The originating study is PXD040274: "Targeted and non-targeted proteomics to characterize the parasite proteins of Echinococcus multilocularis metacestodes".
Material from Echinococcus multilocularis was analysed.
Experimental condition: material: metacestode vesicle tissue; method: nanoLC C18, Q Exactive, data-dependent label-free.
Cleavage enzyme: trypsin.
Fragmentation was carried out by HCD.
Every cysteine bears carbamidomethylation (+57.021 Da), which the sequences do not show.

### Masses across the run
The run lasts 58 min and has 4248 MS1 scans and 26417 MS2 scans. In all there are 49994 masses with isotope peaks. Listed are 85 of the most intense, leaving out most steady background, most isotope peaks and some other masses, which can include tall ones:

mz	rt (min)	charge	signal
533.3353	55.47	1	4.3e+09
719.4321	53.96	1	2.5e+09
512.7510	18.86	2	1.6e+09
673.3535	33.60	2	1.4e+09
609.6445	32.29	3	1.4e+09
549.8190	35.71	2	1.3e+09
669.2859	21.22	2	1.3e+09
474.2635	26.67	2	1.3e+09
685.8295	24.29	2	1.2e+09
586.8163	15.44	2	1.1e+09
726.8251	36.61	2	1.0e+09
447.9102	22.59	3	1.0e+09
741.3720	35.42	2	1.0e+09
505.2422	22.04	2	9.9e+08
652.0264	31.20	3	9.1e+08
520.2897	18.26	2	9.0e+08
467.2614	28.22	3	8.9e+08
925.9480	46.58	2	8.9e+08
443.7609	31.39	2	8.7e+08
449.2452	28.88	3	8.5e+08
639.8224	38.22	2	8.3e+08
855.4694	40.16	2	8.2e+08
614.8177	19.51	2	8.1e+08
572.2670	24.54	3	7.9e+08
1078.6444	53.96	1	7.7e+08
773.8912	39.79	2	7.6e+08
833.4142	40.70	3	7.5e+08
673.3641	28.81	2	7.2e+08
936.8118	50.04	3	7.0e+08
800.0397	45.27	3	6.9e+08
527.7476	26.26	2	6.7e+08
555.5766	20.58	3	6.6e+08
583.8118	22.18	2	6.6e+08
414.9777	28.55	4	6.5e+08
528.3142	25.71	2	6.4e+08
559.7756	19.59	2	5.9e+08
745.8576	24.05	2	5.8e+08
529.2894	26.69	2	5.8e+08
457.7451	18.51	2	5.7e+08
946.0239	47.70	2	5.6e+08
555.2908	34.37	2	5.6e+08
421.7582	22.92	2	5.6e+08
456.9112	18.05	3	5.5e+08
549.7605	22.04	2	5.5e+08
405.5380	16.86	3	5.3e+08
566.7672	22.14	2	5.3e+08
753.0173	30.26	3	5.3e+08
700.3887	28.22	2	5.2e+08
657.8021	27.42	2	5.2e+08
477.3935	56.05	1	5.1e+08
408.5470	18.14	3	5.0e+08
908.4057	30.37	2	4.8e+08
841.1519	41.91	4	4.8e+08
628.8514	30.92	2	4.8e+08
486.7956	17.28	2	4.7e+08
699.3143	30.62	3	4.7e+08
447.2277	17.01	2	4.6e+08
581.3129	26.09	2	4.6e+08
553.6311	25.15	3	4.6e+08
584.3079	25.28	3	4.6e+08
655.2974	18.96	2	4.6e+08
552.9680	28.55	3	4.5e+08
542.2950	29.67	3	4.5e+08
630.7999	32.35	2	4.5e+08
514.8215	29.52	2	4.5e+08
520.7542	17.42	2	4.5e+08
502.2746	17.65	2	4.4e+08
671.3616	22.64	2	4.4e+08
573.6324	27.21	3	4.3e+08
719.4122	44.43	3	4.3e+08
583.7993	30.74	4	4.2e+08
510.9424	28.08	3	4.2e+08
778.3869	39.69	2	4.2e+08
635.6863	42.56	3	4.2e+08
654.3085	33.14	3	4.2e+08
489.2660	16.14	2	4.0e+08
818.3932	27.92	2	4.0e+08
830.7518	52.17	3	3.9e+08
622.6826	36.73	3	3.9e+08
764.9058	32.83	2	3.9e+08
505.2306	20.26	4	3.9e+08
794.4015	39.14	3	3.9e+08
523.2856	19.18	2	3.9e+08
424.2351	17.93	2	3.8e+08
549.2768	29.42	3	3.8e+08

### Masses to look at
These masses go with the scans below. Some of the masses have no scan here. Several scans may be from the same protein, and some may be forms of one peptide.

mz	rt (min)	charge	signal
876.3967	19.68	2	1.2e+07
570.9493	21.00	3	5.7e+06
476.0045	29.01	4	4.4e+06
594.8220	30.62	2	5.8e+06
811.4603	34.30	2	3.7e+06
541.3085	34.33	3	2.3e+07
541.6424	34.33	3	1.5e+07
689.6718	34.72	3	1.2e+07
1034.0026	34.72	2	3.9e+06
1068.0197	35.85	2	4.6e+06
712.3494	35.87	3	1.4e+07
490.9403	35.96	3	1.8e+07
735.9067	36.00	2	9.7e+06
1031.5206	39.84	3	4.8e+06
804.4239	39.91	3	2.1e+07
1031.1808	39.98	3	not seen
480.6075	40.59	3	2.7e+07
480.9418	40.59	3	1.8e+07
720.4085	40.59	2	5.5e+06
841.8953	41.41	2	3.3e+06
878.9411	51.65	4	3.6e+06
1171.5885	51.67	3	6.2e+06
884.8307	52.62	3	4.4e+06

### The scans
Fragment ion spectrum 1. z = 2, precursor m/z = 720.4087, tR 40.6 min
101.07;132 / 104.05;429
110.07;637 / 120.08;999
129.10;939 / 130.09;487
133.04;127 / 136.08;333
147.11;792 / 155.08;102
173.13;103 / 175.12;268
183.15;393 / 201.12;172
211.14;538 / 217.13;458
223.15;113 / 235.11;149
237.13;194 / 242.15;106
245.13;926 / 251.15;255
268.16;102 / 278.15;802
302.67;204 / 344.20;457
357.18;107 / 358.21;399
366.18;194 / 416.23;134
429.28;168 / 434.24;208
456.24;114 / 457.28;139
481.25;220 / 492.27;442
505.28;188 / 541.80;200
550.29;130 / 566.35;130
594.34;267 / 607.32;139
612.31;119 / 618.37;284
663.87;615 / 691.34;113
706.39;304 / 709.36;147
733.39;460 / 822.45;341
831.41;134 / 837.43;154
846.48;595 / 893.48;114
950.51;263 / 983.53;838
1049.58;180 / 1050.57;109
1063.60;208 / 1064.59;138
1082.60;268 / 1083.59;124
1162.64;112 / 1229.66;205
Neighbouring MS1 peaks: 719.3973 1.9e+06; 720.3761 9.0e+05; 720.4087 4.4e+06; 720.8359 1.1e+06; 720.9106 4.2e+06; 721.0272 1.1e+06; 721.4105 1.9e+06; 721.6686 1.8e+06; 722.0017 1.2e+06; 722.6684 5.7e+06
Call: IPFVHLDIAGVMK (0.99)
Fragment annotation:
104.05  imm(M)
110.07  imm(H)
120.08  imm(F)
129.10  y1-H2O
130.09  y1-NH3
147.11  y1
183.15  a2
211.14  b2
217.13  int(PF-CO)
223.15  int(HL-CO)
237.13  int(VH)
242.15  int(IAG)
245.13  int(PF)
251.15  int(HL)
278.15  y2
344.20  int(PFV)
357.18  int(DIAG)
358.21  b3
366.18  int(HLD)
429.28  a4
434.24  y4
457.28  b4
492.27  y9^2
505.28  y5
541.80  y10^2
566.35  a5
594.34  b5
618.37  y6
663.87  y12^2
709.36  int(PFVHLD)
733.39  y7
822.45  b7
846.48  y8
983.53  y9
1063.60  b10
1064.59  y10-H2O
1082.60  y10
1162.64  b11
1229.66  y11

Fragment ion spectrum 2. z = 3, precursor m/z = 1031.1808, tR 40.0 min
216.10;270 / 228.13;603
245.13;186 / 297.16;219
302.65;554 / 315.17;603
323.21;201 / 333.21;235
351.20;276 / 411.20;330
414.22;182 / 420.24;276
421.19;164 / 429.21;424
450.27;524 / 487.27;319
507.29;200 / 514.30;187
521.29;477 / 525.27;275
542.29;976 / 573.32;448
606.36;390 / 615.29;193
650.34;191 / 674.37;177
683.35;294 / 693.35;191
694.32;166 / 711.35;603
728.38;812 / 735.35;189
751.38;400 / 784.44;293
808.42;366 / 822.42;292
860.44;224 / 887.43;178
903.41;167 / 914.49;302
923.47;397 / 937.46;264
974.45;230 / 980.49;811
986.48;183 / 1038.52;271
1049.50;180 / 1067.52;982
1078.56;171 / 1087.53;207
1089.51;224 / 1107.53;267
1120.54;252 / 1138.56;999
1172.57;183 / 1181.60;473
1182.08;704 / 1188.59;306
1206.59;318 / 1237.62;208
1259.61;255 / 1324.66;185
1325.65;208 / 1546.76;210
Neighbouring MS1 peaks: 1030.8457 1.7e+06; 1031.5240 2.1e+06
Call: NISNIWPPGVVGVSDETSVASGTATETSSVK via the M+2 peak (0.99)
Fragment annotation:
216.10  int(ASG)
228.13  b2
297.16  b3-H2O
315.17  b3
333.21  y3
351.20  int(PPGV)
411.20  b4-H2O
414.22  int(NIW)
420.24  y4
429.21  b4
450.27  int(PPGVV)
507.29  int(PPGVVG)
514.30  a5
521.29  y5
525.27  b5-NH3
542.29  b5
650.34  y6
711.35  b6-NH3
728.38  b6
751.38  y7
822.42  y8
923.47  y9
980.49  y10
1049.50  y11-H2O
1067.52  y11
1078.56  b10
1120.54  y12-H2O
1138.56  y12
1237.62  y13
1324.66  y14

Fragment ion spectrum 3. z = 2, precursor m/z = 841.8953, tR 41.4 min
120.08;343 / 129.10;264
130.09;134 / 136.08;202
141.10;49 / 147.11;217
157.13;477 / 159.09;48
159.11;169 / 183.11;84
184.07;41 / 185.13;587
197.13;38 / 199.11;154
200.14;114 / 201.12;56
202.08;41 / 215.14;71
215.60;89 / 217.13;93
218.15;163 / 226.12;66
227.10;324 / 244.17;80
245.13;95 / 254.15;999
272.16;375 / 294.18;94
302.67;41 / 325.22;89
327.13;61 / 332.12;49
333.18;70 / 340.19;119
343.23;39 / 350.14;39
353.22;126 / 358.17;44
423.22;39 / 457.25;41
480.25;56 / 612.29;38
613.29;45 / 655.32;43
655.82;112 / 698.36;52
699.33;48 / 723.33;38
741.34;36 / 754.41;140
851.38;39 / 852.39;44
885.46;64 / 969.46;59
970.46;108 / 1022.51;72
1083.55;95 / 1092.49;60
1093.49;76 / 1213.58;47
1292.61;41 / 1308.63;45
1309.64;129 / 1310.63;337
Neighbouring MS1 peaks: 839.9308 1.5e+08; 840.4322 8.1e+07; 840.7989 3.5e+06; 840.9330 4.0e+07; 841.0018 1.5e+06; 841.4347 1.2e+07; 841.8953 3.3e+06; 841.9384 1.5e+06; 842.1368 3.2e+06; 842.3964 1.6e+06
Call: NDPFWHMPSLYFK via the M+1 peak (0.90)
Fragment annotation:
120.08  imm(F)
129.10  y1-H2O
130.09  y1-NH3
136.08  imm(Y)
147.11  y1
159.09  imm(W)
202.08  a2
294.18  y2
327.13  b3
457.25  y3
754.41  y6
885.46  y7
1022.51  y8

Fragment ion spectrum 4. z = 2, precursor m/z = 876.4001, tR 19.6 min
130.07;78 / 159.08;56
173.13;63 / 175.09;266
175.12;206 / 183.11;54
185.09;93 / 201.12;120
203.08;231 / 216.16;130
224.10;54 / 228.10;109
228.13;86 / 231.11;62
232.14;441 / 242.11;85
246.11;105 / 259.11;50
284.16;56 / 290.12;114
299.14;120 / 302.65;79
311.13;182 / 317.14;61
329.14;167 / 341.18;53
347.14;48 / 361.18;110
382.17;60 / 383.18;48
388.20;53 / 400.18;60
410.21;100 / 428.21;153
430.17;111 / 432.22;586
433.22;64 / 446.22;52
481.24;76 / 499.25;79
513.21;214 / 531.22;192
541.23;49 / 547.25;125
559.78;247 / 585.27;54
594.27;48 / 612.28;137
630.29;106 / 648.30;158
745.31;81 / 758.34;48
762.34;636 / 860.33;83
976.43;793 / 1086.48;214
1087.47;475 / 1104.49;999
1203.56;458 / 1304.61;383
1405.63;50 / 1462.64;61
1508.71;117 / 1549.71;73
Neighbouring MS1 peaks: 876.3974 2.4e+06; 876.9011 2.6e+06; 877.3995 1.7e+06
Call: MASGTTVQVDNTDAEGR (0.99)
Fragment annotation:
159.08  int(AS)
173.13  int(TV-CO)
175.09  a2
175.12  y1
183.11  int(TV-H2O)
201.12  int(TV)
203.08  b2
228.10  int(SGT-H2O)
228.13  int(VQ)
232.14  y2
246.11  int(SGT)
290.12  b3
347.14  b4
361.18  y3
430.17  b5-H2O
432.22  y4
531.22  b6-H2O
547.25  y5
630.29  b7-H2O
648.30  b7
745.31  y7-NH3
758.34  b8-H2O
762.34  y7
860.33  y8-NH3
976.43  y9
1086.48  b11-H2O
1087.47  b11-NH3
1104.49  b11
1203.56  y11
1304.61  y12
1549.71  y15

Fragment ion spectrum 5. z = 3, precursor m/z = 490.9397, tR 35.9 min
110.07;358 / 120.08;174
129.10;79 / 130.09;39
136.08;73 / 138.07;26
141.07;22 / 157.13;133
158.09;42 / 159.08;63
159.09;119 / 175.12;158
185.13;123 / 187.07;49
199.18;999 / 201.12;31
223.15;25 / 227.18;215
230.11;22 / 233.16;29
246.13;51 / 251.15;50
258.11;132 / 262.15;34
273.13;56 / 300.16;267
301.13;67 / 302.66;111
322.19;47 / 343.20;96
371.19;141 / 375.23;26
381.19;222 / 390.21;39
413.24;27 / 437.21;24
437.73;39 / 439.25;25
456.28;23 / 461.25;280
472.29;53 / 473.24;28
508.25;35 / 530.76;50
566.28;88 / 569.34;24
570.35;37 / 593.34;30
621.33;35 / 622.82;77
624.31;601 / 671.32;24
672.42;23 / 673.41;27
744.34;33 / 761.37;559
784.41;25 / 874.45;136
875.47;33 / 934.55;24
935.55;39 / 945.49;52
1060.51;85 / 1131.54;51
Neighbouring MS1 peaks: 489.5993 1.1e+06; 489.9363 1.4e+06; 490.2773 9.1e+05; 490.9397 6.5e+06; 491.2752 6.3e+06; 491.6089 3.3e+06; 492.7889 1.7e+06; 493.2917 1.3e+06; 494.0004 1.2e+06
Call: LILADALHYAQSR (0.99)
Fragment annotation:
110.07  imm(H)
136.08  imm(Y)
157.13  int(LA-CO)
158.09  y1-NH3
159.08  int(AD-CO)
175.12  y1
185.13  int(LA)
187.07  int(AD)
199.18  a2
223.15  int(LH-CO)
227.18  b2
251.15  int(LH)
258.11  int(ADA)
262.15  y2
273.13  int(HY-CO)
300.16  int(LAD)
301.13  int(HY)
322.19  int(ALH)
371.19  int(LADA)
381.19  y6^2
390.21  y3
413.24  int(ILAD)
437.73  y7^2
461.25  y4
473.24  y8^2
530.76  y9^2
566.28  y10^2
622.82  y11^2
624.31  y5
744.34  y6-NH3
761.37  y6
874.45  y7
945.49  y8
1060.51  y9
1131.54  y10

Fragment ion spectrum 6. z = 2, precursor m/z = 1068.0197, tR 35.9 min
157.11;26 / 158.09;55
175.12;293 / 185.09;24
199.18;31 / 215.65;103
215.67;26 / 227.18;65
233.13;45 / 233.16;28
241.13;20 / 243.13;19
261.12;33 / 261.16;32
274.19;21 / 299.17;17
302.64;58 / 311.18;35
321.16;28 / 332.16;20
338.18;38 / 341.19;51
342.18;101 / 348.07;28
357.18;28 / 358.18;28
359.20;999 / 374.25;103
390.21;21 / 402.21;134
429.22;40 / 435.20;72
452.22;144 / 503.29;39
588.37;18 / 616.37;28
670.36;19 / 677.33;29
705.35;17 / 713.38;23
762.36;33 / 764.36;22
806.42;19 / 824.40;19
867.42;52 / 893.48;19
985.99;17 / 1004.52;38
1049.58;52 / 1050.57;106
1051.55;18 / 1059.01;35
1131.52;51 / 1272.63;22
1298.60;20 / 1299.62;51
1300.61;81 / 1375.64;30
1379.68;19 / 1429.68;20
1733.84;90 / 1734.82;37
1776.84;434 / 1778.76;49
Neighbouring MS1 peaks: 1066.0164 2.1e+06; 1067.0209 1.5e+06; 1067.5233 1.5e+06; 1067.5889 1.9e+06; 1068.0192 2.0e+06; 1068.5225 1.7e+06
Call: GSTRPPCFVEINFVGDPSR (0.90)
Fragment annotation:
157.11  y1-H2O
158.09  y1-NH3
175.12  y1
185.09  int(PS)
243.13  int(EI)
341.19  y3-H2O
342.18  y3-NH3
357.18  int(EIN)
359.20  y3
402.21  b4
867.42  y15^2
1004.52  y9
1059.01  prec-H2O^2
1131.52  b10
1379.68  y12
1733.84  y15
1776.84  b16

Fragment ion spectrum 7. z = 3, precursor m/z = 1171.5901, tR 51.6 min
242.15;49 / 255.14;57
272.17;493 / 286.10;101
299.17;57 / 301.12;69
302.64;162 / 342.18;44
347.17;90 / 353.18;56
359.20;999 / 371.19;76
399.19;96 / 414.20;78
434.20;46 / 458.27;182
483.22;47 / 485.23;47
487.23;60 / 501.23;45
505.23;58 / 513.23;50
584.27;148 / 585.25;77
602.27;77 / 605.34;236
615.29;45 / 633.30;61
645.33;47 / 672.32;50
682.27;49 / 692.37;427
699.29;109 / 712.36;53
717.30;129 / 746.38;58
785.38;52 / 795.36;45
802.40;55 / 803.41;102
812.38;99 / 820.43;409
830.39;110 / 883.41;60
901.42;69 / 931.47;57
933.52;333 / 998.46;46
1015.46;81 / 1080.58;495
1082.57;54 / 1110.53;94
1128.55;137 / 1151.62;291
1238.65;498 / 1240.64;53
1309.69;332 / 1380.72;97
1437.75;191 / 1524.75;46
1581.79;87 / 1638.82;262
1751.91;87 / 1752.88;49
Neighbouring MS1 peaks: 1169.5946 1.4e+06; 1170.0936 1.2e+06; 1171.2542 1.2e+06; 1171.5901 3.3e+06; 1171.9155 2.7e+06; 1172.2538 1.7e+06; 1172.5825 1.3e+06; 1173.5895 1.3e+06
Call: ESSINADIANITGGAFAQLGGSGAASAFLQSFVSPR via the M+1 peak (0.98)
Fragment annotation:
242.15  int(QL)
255.14  y2-NH3
272.17  y2
286.10  b3-H2O
299.17  int(INA)
301.12  int(NAD)
342.18  y3-NH3
347.17  int(FAQ)
359.20  y3
371.19  int(ADIA)
399.19  b4-H2O
414.20  int(INAD)
458.27  y4
513.23  b5-H2O
584.27  b6-H2O
585.25  b6-NH3
602.27  b6
605.34  y5
692.37  y6
699.29  b7-H2O
717.30  b7
803.41  y7-NH3
812.38  b8-H2O
820.43  y7
830.39  b8
883.41  b9-H2O
901.42  b9
931.47  y19-H2O^2
933.52  y8
1015.46  b10
1080.58  y9
1110.53  b11-H2O
1128.55  b11
1151.62  y10
1238.65  y11
1240.64  y26-NH3^2
1309.69  y12
1380.72  y13
1437.75  y14
1581.79  y16
1638.82  y17
1751.91  y18

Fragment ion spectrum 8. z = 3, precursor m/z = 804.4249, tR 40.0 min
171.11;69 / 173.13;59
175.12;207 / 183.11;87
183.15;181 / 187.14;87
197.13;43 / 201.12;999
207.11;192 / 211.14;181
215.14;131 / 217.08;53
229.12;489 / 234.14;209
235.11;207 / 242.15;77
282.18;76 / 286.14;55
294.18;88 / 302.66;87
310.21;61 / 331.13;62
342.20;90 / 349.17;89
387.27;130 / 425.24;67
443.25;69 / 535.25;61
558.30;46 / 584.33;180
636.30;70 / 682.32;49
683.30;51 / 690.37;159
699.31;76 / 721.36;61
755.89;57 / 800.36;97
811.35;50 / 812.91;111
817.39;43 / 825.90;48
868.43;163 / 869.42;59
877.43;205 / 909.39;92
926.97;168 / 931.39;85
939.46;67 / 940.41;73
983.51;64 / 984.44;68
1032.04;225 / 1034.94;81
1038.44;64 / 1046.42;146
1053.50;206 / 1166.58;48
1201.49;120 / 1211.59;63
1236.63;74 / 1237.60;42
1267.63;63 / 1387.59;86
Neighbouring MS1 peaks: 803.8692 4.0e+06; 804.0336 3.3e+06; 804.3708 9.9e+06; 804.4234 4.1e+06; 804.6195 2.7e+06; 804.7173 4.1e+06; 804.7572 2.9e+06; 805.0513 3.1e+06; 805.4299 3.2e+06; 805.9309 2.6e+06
Call: AYLPLVENMPDGNAIRPGDVIR via the M+1 peak (0.99)
Fragment annotation:
175.12  y1
207.11  a2
235.11  b2
310.21  int(PLV)
342.20  int(LVE)
387.27  y3
584.33  y11^2
690.37  y13^2
755.89  y14^2
812.91  y15^2
868.43  y16-H2O^2
877.43  y16^2
926.97  y17^2
983.51  y18^2
1032.04  y19^2

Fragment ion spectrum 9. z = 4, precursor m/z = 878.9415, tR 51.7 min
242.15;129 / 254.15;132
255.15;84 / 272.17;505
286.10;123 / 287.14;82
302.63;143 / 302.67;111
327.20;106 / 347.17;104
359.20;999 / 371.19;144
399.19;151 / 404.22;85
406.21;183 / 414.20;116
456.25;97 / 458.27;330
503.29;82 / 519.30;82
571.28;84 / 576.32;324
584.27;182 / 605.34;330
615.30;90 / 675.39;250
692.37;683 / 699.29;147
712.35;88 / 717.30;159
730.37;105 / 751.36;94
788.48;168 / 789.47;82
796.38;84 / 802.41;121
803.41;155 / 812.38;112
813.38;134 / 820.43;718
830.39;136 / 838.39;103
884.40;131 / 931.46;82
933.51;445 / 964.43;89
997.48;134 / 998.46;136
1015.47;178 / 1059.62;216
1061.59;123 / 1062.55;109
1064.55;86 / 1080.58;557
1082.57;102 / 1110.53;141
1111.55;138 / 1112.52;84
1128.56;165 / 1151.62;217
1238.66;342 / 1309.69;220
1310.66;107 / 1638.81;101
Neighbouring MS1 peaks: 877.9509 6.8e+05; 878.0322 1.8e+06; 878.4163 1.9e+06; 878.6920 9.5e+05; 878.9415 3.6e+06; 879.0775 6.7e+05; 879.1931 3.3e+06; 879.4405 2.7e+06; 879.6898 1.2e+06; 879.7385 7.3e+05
Call: ESSINADIANITGGAFAQLGGSGAASAFLQSFVSPR via the M+1 peak (0.90)
Fragment annotation:
242.15  int(QL)
255.15  y2-NH3
272.17  y2
286.10  b3-H2O
287.14  int(TGGA)
347.17  int(FAQ)
359.20  y3
371.19  int(ADIA)
399.19  b4-H2O
414.20  int(INAD)
458.27  y4
576.32  y10^2
584.27  b6-H2O
605.34  y5
692.37  y6
699.29  b7-H2O
717.30  b7
803.41  y7-NH3
812.38  b8-H2O
813.38  b8-H2O iso1
820.43  y7
830.39  b8
884.40  b9-NH3
933.51  y8
1015.47  b10
1080.58  y9
1110.53  b11-H2O
1128.56  b11
1151.62  y10
1238.66  y11
1309.69  y12
1638.81  y17

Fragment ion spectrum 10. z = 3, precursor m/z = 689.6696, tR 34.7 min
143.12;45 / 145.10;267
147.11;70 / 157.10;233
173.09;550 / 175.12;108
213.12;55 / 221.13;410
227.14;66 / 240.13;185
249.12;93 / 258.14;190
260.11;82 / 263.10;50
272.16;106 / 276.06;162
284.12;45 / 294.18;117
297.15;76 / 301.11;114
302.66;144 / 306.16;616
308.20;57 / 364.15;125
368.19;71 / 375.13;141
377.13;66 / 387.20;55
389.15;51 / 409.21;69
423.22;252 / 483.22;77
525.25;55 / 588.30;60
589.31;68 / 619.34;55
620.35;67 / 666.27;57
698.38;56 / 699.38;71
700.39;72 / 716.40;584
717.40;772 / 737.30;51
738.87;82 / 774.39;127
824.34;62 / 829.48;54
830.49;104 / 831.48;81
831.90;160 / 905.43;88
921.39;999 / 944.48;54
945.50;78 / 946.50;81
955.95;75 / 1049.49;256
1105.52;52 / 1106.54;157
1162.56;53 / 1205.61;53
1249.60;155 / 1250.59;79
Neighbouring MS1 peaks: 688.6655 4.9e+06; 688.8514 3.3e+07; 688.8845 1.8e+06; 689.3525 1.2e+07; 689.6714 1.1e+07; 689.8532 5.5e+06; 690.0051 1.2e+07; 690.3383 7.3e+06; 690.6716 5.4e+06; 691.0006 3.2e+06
Call: GVTFDAGGISIKPSAGMGDMR (0.99)
Fragment annotation:
157.10  b2
175.12  y1
240.13  b3-H2O
258.14  b3
260.11  int(AGM)
301.11  int(DAGG)
306.16  y2
364.15  int(TFD)
387.20  b4-H2O
525.25  y10^2
666.27  y6
737.30  y7
738.87  y15^2
774.39  y16^2
824.34  y8
831.90  y17^2
905.43  b10
921.39  y9
955.95  y19^2
1049.49  y10
1162.56  y11
1249.60  y12
Another precursor seems to contribute: TAVCDIPPIDFK, charge 2, m/z 688.35; its peaks: y1 147.11, b2 173.09, b3 272.16, y2 294.18, y3 409.21, y5 619.34, y6 716.40, y7 829.48

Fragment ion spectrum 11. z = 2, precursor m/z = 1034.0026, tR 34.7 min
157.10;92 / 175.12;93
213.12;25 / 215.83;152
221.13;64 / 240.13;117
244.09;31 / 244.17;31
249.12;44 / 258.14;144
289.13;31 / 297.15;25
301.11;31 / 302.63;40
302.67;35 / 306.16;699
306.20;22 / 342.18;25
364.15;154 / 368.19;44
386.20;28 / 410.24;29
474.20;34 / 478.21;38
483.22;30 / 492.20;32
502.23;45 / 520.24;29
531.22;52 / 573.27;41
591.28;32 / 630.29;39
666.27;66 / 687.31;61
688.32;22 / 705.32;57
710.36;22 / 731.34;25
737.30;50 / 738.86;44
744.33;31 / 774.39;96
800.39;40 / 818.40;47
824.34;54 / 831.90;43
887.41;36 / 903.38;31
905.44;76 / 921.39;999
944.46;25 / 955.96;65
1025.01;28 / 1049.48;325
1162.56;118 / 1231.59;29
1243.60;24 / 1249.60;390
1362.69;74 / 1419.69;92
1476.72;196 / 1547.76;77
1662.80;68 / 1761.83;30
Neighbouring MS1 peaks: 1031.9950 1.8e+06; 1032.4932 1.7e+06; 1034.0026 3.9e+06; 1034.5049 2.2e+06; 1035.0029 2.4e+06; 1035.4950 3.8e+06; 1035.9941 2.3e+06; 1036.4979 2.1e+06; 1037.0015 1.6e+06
The same neutral mass as scan 10, at another charge and at about the same time. The peaks in common include that scan's y9, y10, y11, y12, y15^2, y16^2, y17^2 and y19^2.
Call: GVTFDAGGISIKPSAGMGDMR (0.99)
Fragment annotation:
157.10  b2
175.12  y1
221.13  int(TF-CO)
240.13  b3-H2O
244.09  int(DAG)
249.12  int(TF)
258.14  b3
289.13  y2-NH3
301.11  int(DAGG)
306.16  y2
364.15  int(TFD)
478.21  y4
502.23  b5-H2O
520.24  b5
573.27  b6-H2O
591.28  b6
630.29  b7-H2O
666.27  y6
687.31  b8-H2O
705.32  b8
710.36  y14^2
737.30  y7
738.86  y15^2
774.39  y16^2
800.39  b9-H2O
818.40  b9
824.34  y8
831.90  y17^2
887.41  b10-H2O
903.38  y9-H2O
905.44  b10
921.39  y9
955.96  y19^2
1025.01  prec-H2O^2
1049.48  y10
1162.56  y11
1231.59  y12-H2O
1249.60  y12
1362.69  y13
1419.69  y14
1476.72  y15
1547.76  y16
1662.80  y17
1761.83  b19

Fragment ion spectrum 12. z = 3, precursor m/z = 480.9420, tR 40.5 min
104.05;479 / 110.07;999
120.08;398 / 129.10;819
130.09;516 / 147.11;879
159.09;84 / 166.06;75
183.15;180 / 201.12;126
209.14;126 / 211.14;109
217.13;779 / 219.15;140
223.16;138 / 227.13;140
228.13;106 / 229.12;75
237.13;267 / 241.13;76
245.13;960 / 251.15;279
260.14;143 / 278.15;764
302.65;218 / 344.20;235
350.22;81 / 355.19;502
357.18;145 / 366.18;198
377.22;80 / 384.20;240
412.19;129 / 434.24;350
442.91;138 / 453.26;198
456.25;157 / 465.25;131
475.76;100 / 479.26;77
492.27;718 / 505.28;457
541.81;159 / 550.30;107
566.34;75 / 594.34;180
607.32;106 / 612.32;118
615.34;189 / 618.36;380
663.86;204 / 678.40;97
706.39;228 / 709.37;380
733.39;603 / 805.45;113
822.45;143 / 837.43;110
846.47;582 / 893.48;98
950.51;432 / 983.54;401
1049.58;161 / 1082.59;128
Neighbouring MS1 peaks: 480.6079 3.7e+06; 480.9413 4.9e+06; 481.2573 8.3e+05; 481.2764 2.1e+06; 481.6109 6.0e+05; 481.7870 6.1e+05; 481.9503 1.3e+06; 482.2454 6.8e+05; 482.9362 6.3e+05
Call: IPFVHLDIAGVMK via the M+1 peak (0.99)
Fragment annotation:
104.05  imm(M)
110.07  imm(H)
120.08  imm(F)
129.10  y1-H2O
130.09  y1-NH3
147.11  y1
183.15  a2
201.12  int(LD-CO)
209.14  int(VH-CO)
211.14  b2
217.13  int(PF-CO)
223.16  int(HL-CO)
228.13  int(AGV)
229.12  int(LD)
237.13  int(VH)
245.13  int(PF)
251.15  int(HL)
260.14  y2-H2O
278.15  y2
344.20  int(PFV)
350.22  int(VHL)
357.18  int(DIAG)
366.18  int(HLD)
377.22  y3
384.20  int(FVH)
434.24  y4
442.91  y12^3
465.25  int(VHLD)
479.26  int(HLDI)
492.27  y9^2
505.28  y5
541.81  y10^2
566.34  a5
594.34  b5
615.34  y11^2
618.36  y6
663.86  y12^2
709.37  int(PFVHLD)
733.39  y7
822.45  b7
846.47  y8
983.54  y9

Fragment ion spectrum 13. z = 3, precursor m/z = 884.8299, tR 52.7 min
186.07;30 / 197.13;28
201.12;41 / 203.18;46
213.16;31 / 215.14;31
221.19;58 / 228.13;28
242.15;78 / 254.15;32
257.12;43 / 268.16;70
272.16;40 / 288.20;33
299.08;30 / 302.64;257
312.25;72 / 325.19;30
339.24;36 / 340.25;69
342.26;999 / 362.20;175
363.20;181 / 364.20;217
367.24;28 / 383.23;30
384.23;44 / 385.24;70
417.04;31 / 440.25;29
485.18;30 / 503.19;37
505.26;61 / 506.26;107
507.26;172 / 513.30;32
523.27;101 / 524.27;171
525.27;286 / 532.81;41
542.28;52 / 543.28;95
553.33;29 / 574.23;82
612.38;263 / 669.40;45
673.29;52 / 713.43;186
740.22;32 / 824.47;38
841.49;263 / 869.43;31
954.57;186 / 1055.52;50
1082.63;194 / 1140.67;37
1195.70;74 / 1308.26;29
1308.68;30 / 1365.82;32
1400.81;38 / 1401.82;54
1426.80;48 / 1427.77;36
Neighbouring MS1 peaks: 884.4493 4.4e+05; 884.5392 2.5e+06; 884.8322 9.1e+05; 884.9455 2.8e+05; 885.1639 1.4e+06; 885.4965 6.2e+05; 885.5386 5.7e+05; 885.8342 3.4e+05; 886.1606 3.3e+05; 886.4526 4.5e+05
Call: ADMGGAAVITSVITGLIQLQTPINIR (0.90)
Fragment annotation:
242.15  int(AAV)
257.12  int(GGAA)
288.20  y2
325.19  int(PIN)
384.23  y3-H2O
385.24  int(AVIT)
440.25  int(LQTP)
485.18  b6-H2O
503.19  b6
532.81  y9-H2O^2
574.23  b7
612.38  y5
673.29  b8
713.43  y6
824.47  y7-NH3
841.49  y7
869.43  b10-H2O
954.57  y8
1055.52  b12-H2O
1082.63  y9
1195.70  y10
1365.82  y12

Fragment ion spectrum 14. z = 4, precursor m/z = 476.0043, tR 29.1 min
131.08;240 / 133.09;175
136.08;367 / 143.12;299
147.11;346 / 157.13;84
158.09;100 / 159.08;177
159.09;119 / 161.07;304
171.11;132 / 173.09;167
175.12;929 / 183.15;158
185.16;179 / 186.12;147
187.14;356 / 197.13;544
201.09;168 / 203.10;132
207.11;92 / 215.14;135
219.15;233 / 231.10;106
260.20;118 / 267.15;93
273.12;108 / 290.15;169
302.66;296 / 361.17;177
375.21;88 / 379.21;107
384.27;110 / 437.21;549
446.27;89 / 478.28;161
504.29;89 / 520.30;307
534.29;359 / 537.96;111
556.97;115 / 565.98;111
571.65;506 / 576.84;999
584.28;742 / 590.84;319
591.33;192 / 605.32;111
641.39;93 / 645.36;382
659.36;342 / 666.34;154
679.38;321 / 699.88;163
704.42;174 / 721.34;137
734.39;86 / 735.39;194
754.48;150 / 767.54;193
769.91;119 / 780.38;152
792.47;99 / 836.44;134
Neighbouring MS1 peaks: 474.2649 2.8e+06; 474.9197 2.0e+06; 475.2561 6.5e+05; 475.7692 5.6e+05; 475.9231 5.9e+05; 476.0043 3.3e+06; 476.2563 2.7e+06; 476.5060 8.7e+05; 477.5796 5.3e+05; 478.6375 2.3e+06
Call: GMTGRPTRPLIHFFDR (0.99)
Fragment annotation:
158.09  y1-NH3
161.07  a2
175.12  y1
273.12  y2-NH3
290.15  y2
361.17  y5^2
437.21  y3
534.29  b10^2
537.96  b14^3
571.65  y14^3
584.28  y4
590.84  b11^2
659.36  b12^2
699.88  y11^2
721.34  y5

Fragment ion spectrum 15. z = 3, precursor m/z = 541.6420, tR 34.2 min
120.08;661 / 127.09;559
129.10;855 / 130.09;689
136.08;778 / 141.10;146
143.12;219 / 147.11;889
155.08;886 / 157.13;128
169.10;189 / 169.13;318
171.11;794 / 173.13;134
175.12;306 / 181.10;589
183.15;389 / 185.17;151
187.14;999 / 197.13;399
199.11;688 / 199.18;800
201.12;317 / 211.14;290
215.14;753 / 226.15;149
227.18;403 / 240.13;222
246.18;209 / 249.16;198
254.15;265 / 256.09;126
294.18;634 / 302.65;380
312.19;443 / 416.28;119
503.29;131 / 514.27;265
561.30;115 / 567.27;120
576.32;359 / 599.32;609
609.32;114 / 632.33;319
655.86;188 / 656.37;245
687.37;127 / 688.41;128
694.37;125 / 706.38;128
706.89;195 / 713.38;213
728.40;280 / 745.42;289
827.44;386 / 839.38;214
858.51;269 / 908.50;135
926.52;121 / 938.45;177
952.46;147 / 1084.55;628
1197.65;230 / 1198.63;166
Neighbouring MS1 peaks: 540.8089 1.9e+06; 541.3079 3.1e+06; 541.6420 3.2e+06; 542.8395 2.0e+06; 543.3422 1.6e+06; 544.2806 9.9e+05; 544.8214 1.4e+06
Call: IPTIIGSLNHCGLVK via the M+1 peak (0.99)
Fragment annotation:
129.10  y1-H2O
130.09  y1-NH3
147.11  y1
183.15  a2
211.14  b2
246.18  y2
294.18  b3-H2O
312.19  b3
416.28  y4
514.27  y9^2
576.32  y5
599.32  y11^2
632.33  b12^2
655.86  y12^2
656.37  y12^2 iso1
713.38  y6
1084.55  y10
1197.65  y11

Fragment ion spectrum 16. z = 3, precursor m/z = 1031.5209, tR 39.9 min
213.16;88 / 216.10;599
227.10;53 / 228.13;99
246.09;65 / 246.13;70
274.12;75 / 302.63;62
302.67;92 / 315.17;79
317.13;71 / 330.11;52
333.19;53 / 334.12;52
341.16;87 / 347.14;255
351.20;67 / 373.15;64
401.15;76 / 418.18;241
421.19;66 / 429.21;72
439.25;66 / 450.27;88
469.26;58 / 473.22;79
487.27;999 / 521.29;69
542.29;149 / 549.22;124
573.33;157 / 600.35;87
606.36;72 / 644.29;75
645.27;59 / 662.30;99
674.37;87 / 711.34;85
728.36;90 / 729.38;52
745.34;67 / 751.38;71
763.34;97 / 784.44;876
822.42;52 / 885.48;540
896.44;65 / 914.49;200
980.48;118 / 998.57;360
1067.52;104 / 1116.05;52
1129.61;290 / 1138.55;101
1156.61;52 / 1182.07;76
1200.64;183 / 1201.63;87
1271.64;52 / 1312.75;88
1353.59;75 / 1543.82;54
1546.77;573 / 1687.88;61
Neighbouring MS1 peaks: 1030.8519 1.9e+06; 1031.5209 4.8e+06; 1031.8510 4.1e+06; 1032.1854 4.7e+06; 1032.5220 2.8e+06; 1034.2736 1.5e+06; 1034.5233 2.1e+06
Call: NISNIWPPGVVGVSDETSVASGTATETSSVK via the M+3 peak (0.90)
Fragment annotation:
228.13  b2
315.17  b3
429.21  b4
521.29  y5
542.29  b5
711.34  b6-NH3
751.38  y7
822.42  y8
980.48  y10
1067.52  y11
1138.55  y12

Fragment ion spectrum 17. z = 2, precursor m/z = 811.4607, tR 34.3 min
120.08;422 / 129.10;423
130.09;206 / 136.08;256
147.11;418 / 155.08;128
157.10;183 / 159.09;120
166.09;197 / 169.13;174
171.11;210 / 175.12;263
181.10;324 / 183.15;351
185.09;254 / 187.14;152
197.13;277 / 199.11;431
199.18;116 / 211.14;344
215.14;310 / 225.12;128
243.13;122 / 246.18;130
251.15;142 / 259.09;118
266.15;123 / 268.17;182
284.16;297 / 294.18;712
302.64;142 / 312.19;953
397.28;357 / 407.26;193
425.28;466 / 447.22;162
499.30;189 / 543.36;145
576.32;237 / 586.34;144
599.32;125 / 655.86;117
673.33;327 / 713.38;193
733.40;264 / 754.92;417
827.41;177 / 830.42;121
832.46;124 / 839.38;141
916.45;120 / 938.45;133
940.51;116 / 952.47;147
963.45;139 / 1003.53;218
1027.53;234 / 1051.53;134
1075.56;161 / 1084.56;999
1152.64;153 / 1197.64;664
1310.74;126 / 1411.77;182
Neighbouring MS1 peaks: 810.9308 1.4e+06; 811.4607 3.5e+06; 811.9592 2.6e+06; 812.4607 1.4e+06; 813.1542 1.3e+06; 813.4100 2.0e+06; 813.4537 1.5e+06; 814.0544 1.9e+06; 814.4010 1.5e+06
Call: IPTIIGSLNHCGLVK (0.99)
Fragment annotation:
129.10  y1-H2O
130.09  y1-NH3
147.11  y1
171.11  int(IG)
181.10  int(PT-H2O)
183.15  a2
187.14  int(TI-CO)
197.13  int(TI-H2O)
199.11  int(PT)
211.14  b2
215.14  int(TI)
246.18  y2
294.18  b3-H2O
312.19  b3
397.28  a4
407.26  b4-H2O
425.28  b4
576.32  y5
599.32  y11^2
655.86  y12^2
713.38  y6
754.92  y14^2
827.41  y7
940.51  y8
1027.53  y9
1084.56  y10
1197.64  y11
1310.74  y12
1411.77  y13

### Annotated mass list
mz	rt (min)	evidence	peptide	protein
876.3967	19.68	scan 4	MASGTTVQVDNTDAEGR	Leucine aminopeptidase protein (A0A068YN75)
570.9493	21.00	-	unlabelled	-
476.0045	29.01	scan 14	GMTGRPTRPLIHFFDR	Leucine aminopeptidase protein (A0A068YN75)
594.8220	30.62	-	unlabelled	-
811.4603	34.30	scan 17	IPTIIGSLNHCGLVK	Leucine aminopeptidase protein (A0A068YN75)
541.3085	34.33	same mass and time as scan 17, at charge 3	IPTIIGSLNHCGLVK	Leucine aminopeptidase protein (A0A068YN75)
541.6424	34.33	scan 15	IPTIIGSLNHCGLVK via the M+1 peak	Leucine aminopeptidase protein (A0A068YN75)
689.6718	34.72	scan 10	GVTFDAGGISIKPSAGMGDMR	Leucine aminopeptidase protein (A0A068YN75)
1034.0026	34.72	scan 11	GVTFDAGGISIKPSAGMGDMR	Leucine aminopeptidase protein (A0A068YN75)
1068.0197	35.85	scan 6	GSTRPPCFVEINFVGDPSR	Leucine aminopeptidase protein (A0A068YN75)
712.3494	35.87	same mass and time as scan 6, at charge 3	GSTRPPCFVEINFVGDPSR	Leucine aminopeptidase protein (A0A068YN75)
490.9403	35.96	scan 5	LILADALHYAQSR	Leucine aminopeptidase protein (A0A068YN75)
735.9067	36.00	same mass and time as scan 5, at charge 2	LILADALHYAQSR	Leucine aminopeptidase protein (A0A068YN75)
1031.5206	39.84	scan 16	NISNIWPPGVVGVSDETSVASGTATETSSVK via the M+3 peak	Leucine aminopeptidase protein (A0A068YN75)
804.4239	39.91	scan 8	AYLPLVENMPDGNAIRPGDVIR via the M+1 peak	Leucine aminopeptidase protein (A0A068YN75)
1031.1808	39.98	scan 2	NISNIWPPGVVGVSDETSVASGTATETSSVK via the M+2 peak	Leucine aminopeptidase protein (A0A068YN75)
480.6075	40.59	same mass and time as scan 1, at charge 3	IPFVHLDIAGVMK	Leucine aminopeptidase protein (A0A068YN75)
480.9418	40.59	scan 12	IPFVHLDIAGVMK via the M+1 peak	Leucine aminopeptidase protein (A0A068YN75)
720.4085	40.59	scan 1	IPFVHLDIAGVMK	Leucine aminopeptidase protein (A0A068YN75)
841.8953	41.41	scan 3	NDPFWHMPSLYFK via the M+1 peak	Leucine aminopeptidase protein (A0A068YN75)
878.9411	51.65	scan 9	ESSINADIANITGGAFAQLGGSGAASAFLQSFVSPR via the M+1 peak	Leucine aminopeptidase protein (A0A068YN75)
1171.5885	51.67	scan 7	ESSINADIANITGGAFAQLGGSGAASAFLQSFVSPR via the M+1 peak	Leucine aminopeptidase protein (A0A068YN75)
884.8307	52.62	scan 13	ADMGGAAVITSVITGLIQLQTPINIR	Leucine aminopeptidase protein (A0A068YN75)

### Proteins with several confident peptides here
- Scans 1, 2, 3, 4, 5, 6, 7, 8, 9, 10, 11, 12, 13, 14, 15, 16 and 17: 12 peptides of Leucine aminopeptidase protein (EmuJ_001133600, A0A068YN75). These scans cover residues 292-310, 321-419, 455-513, 517-565 and 576-591 of its 607 residues.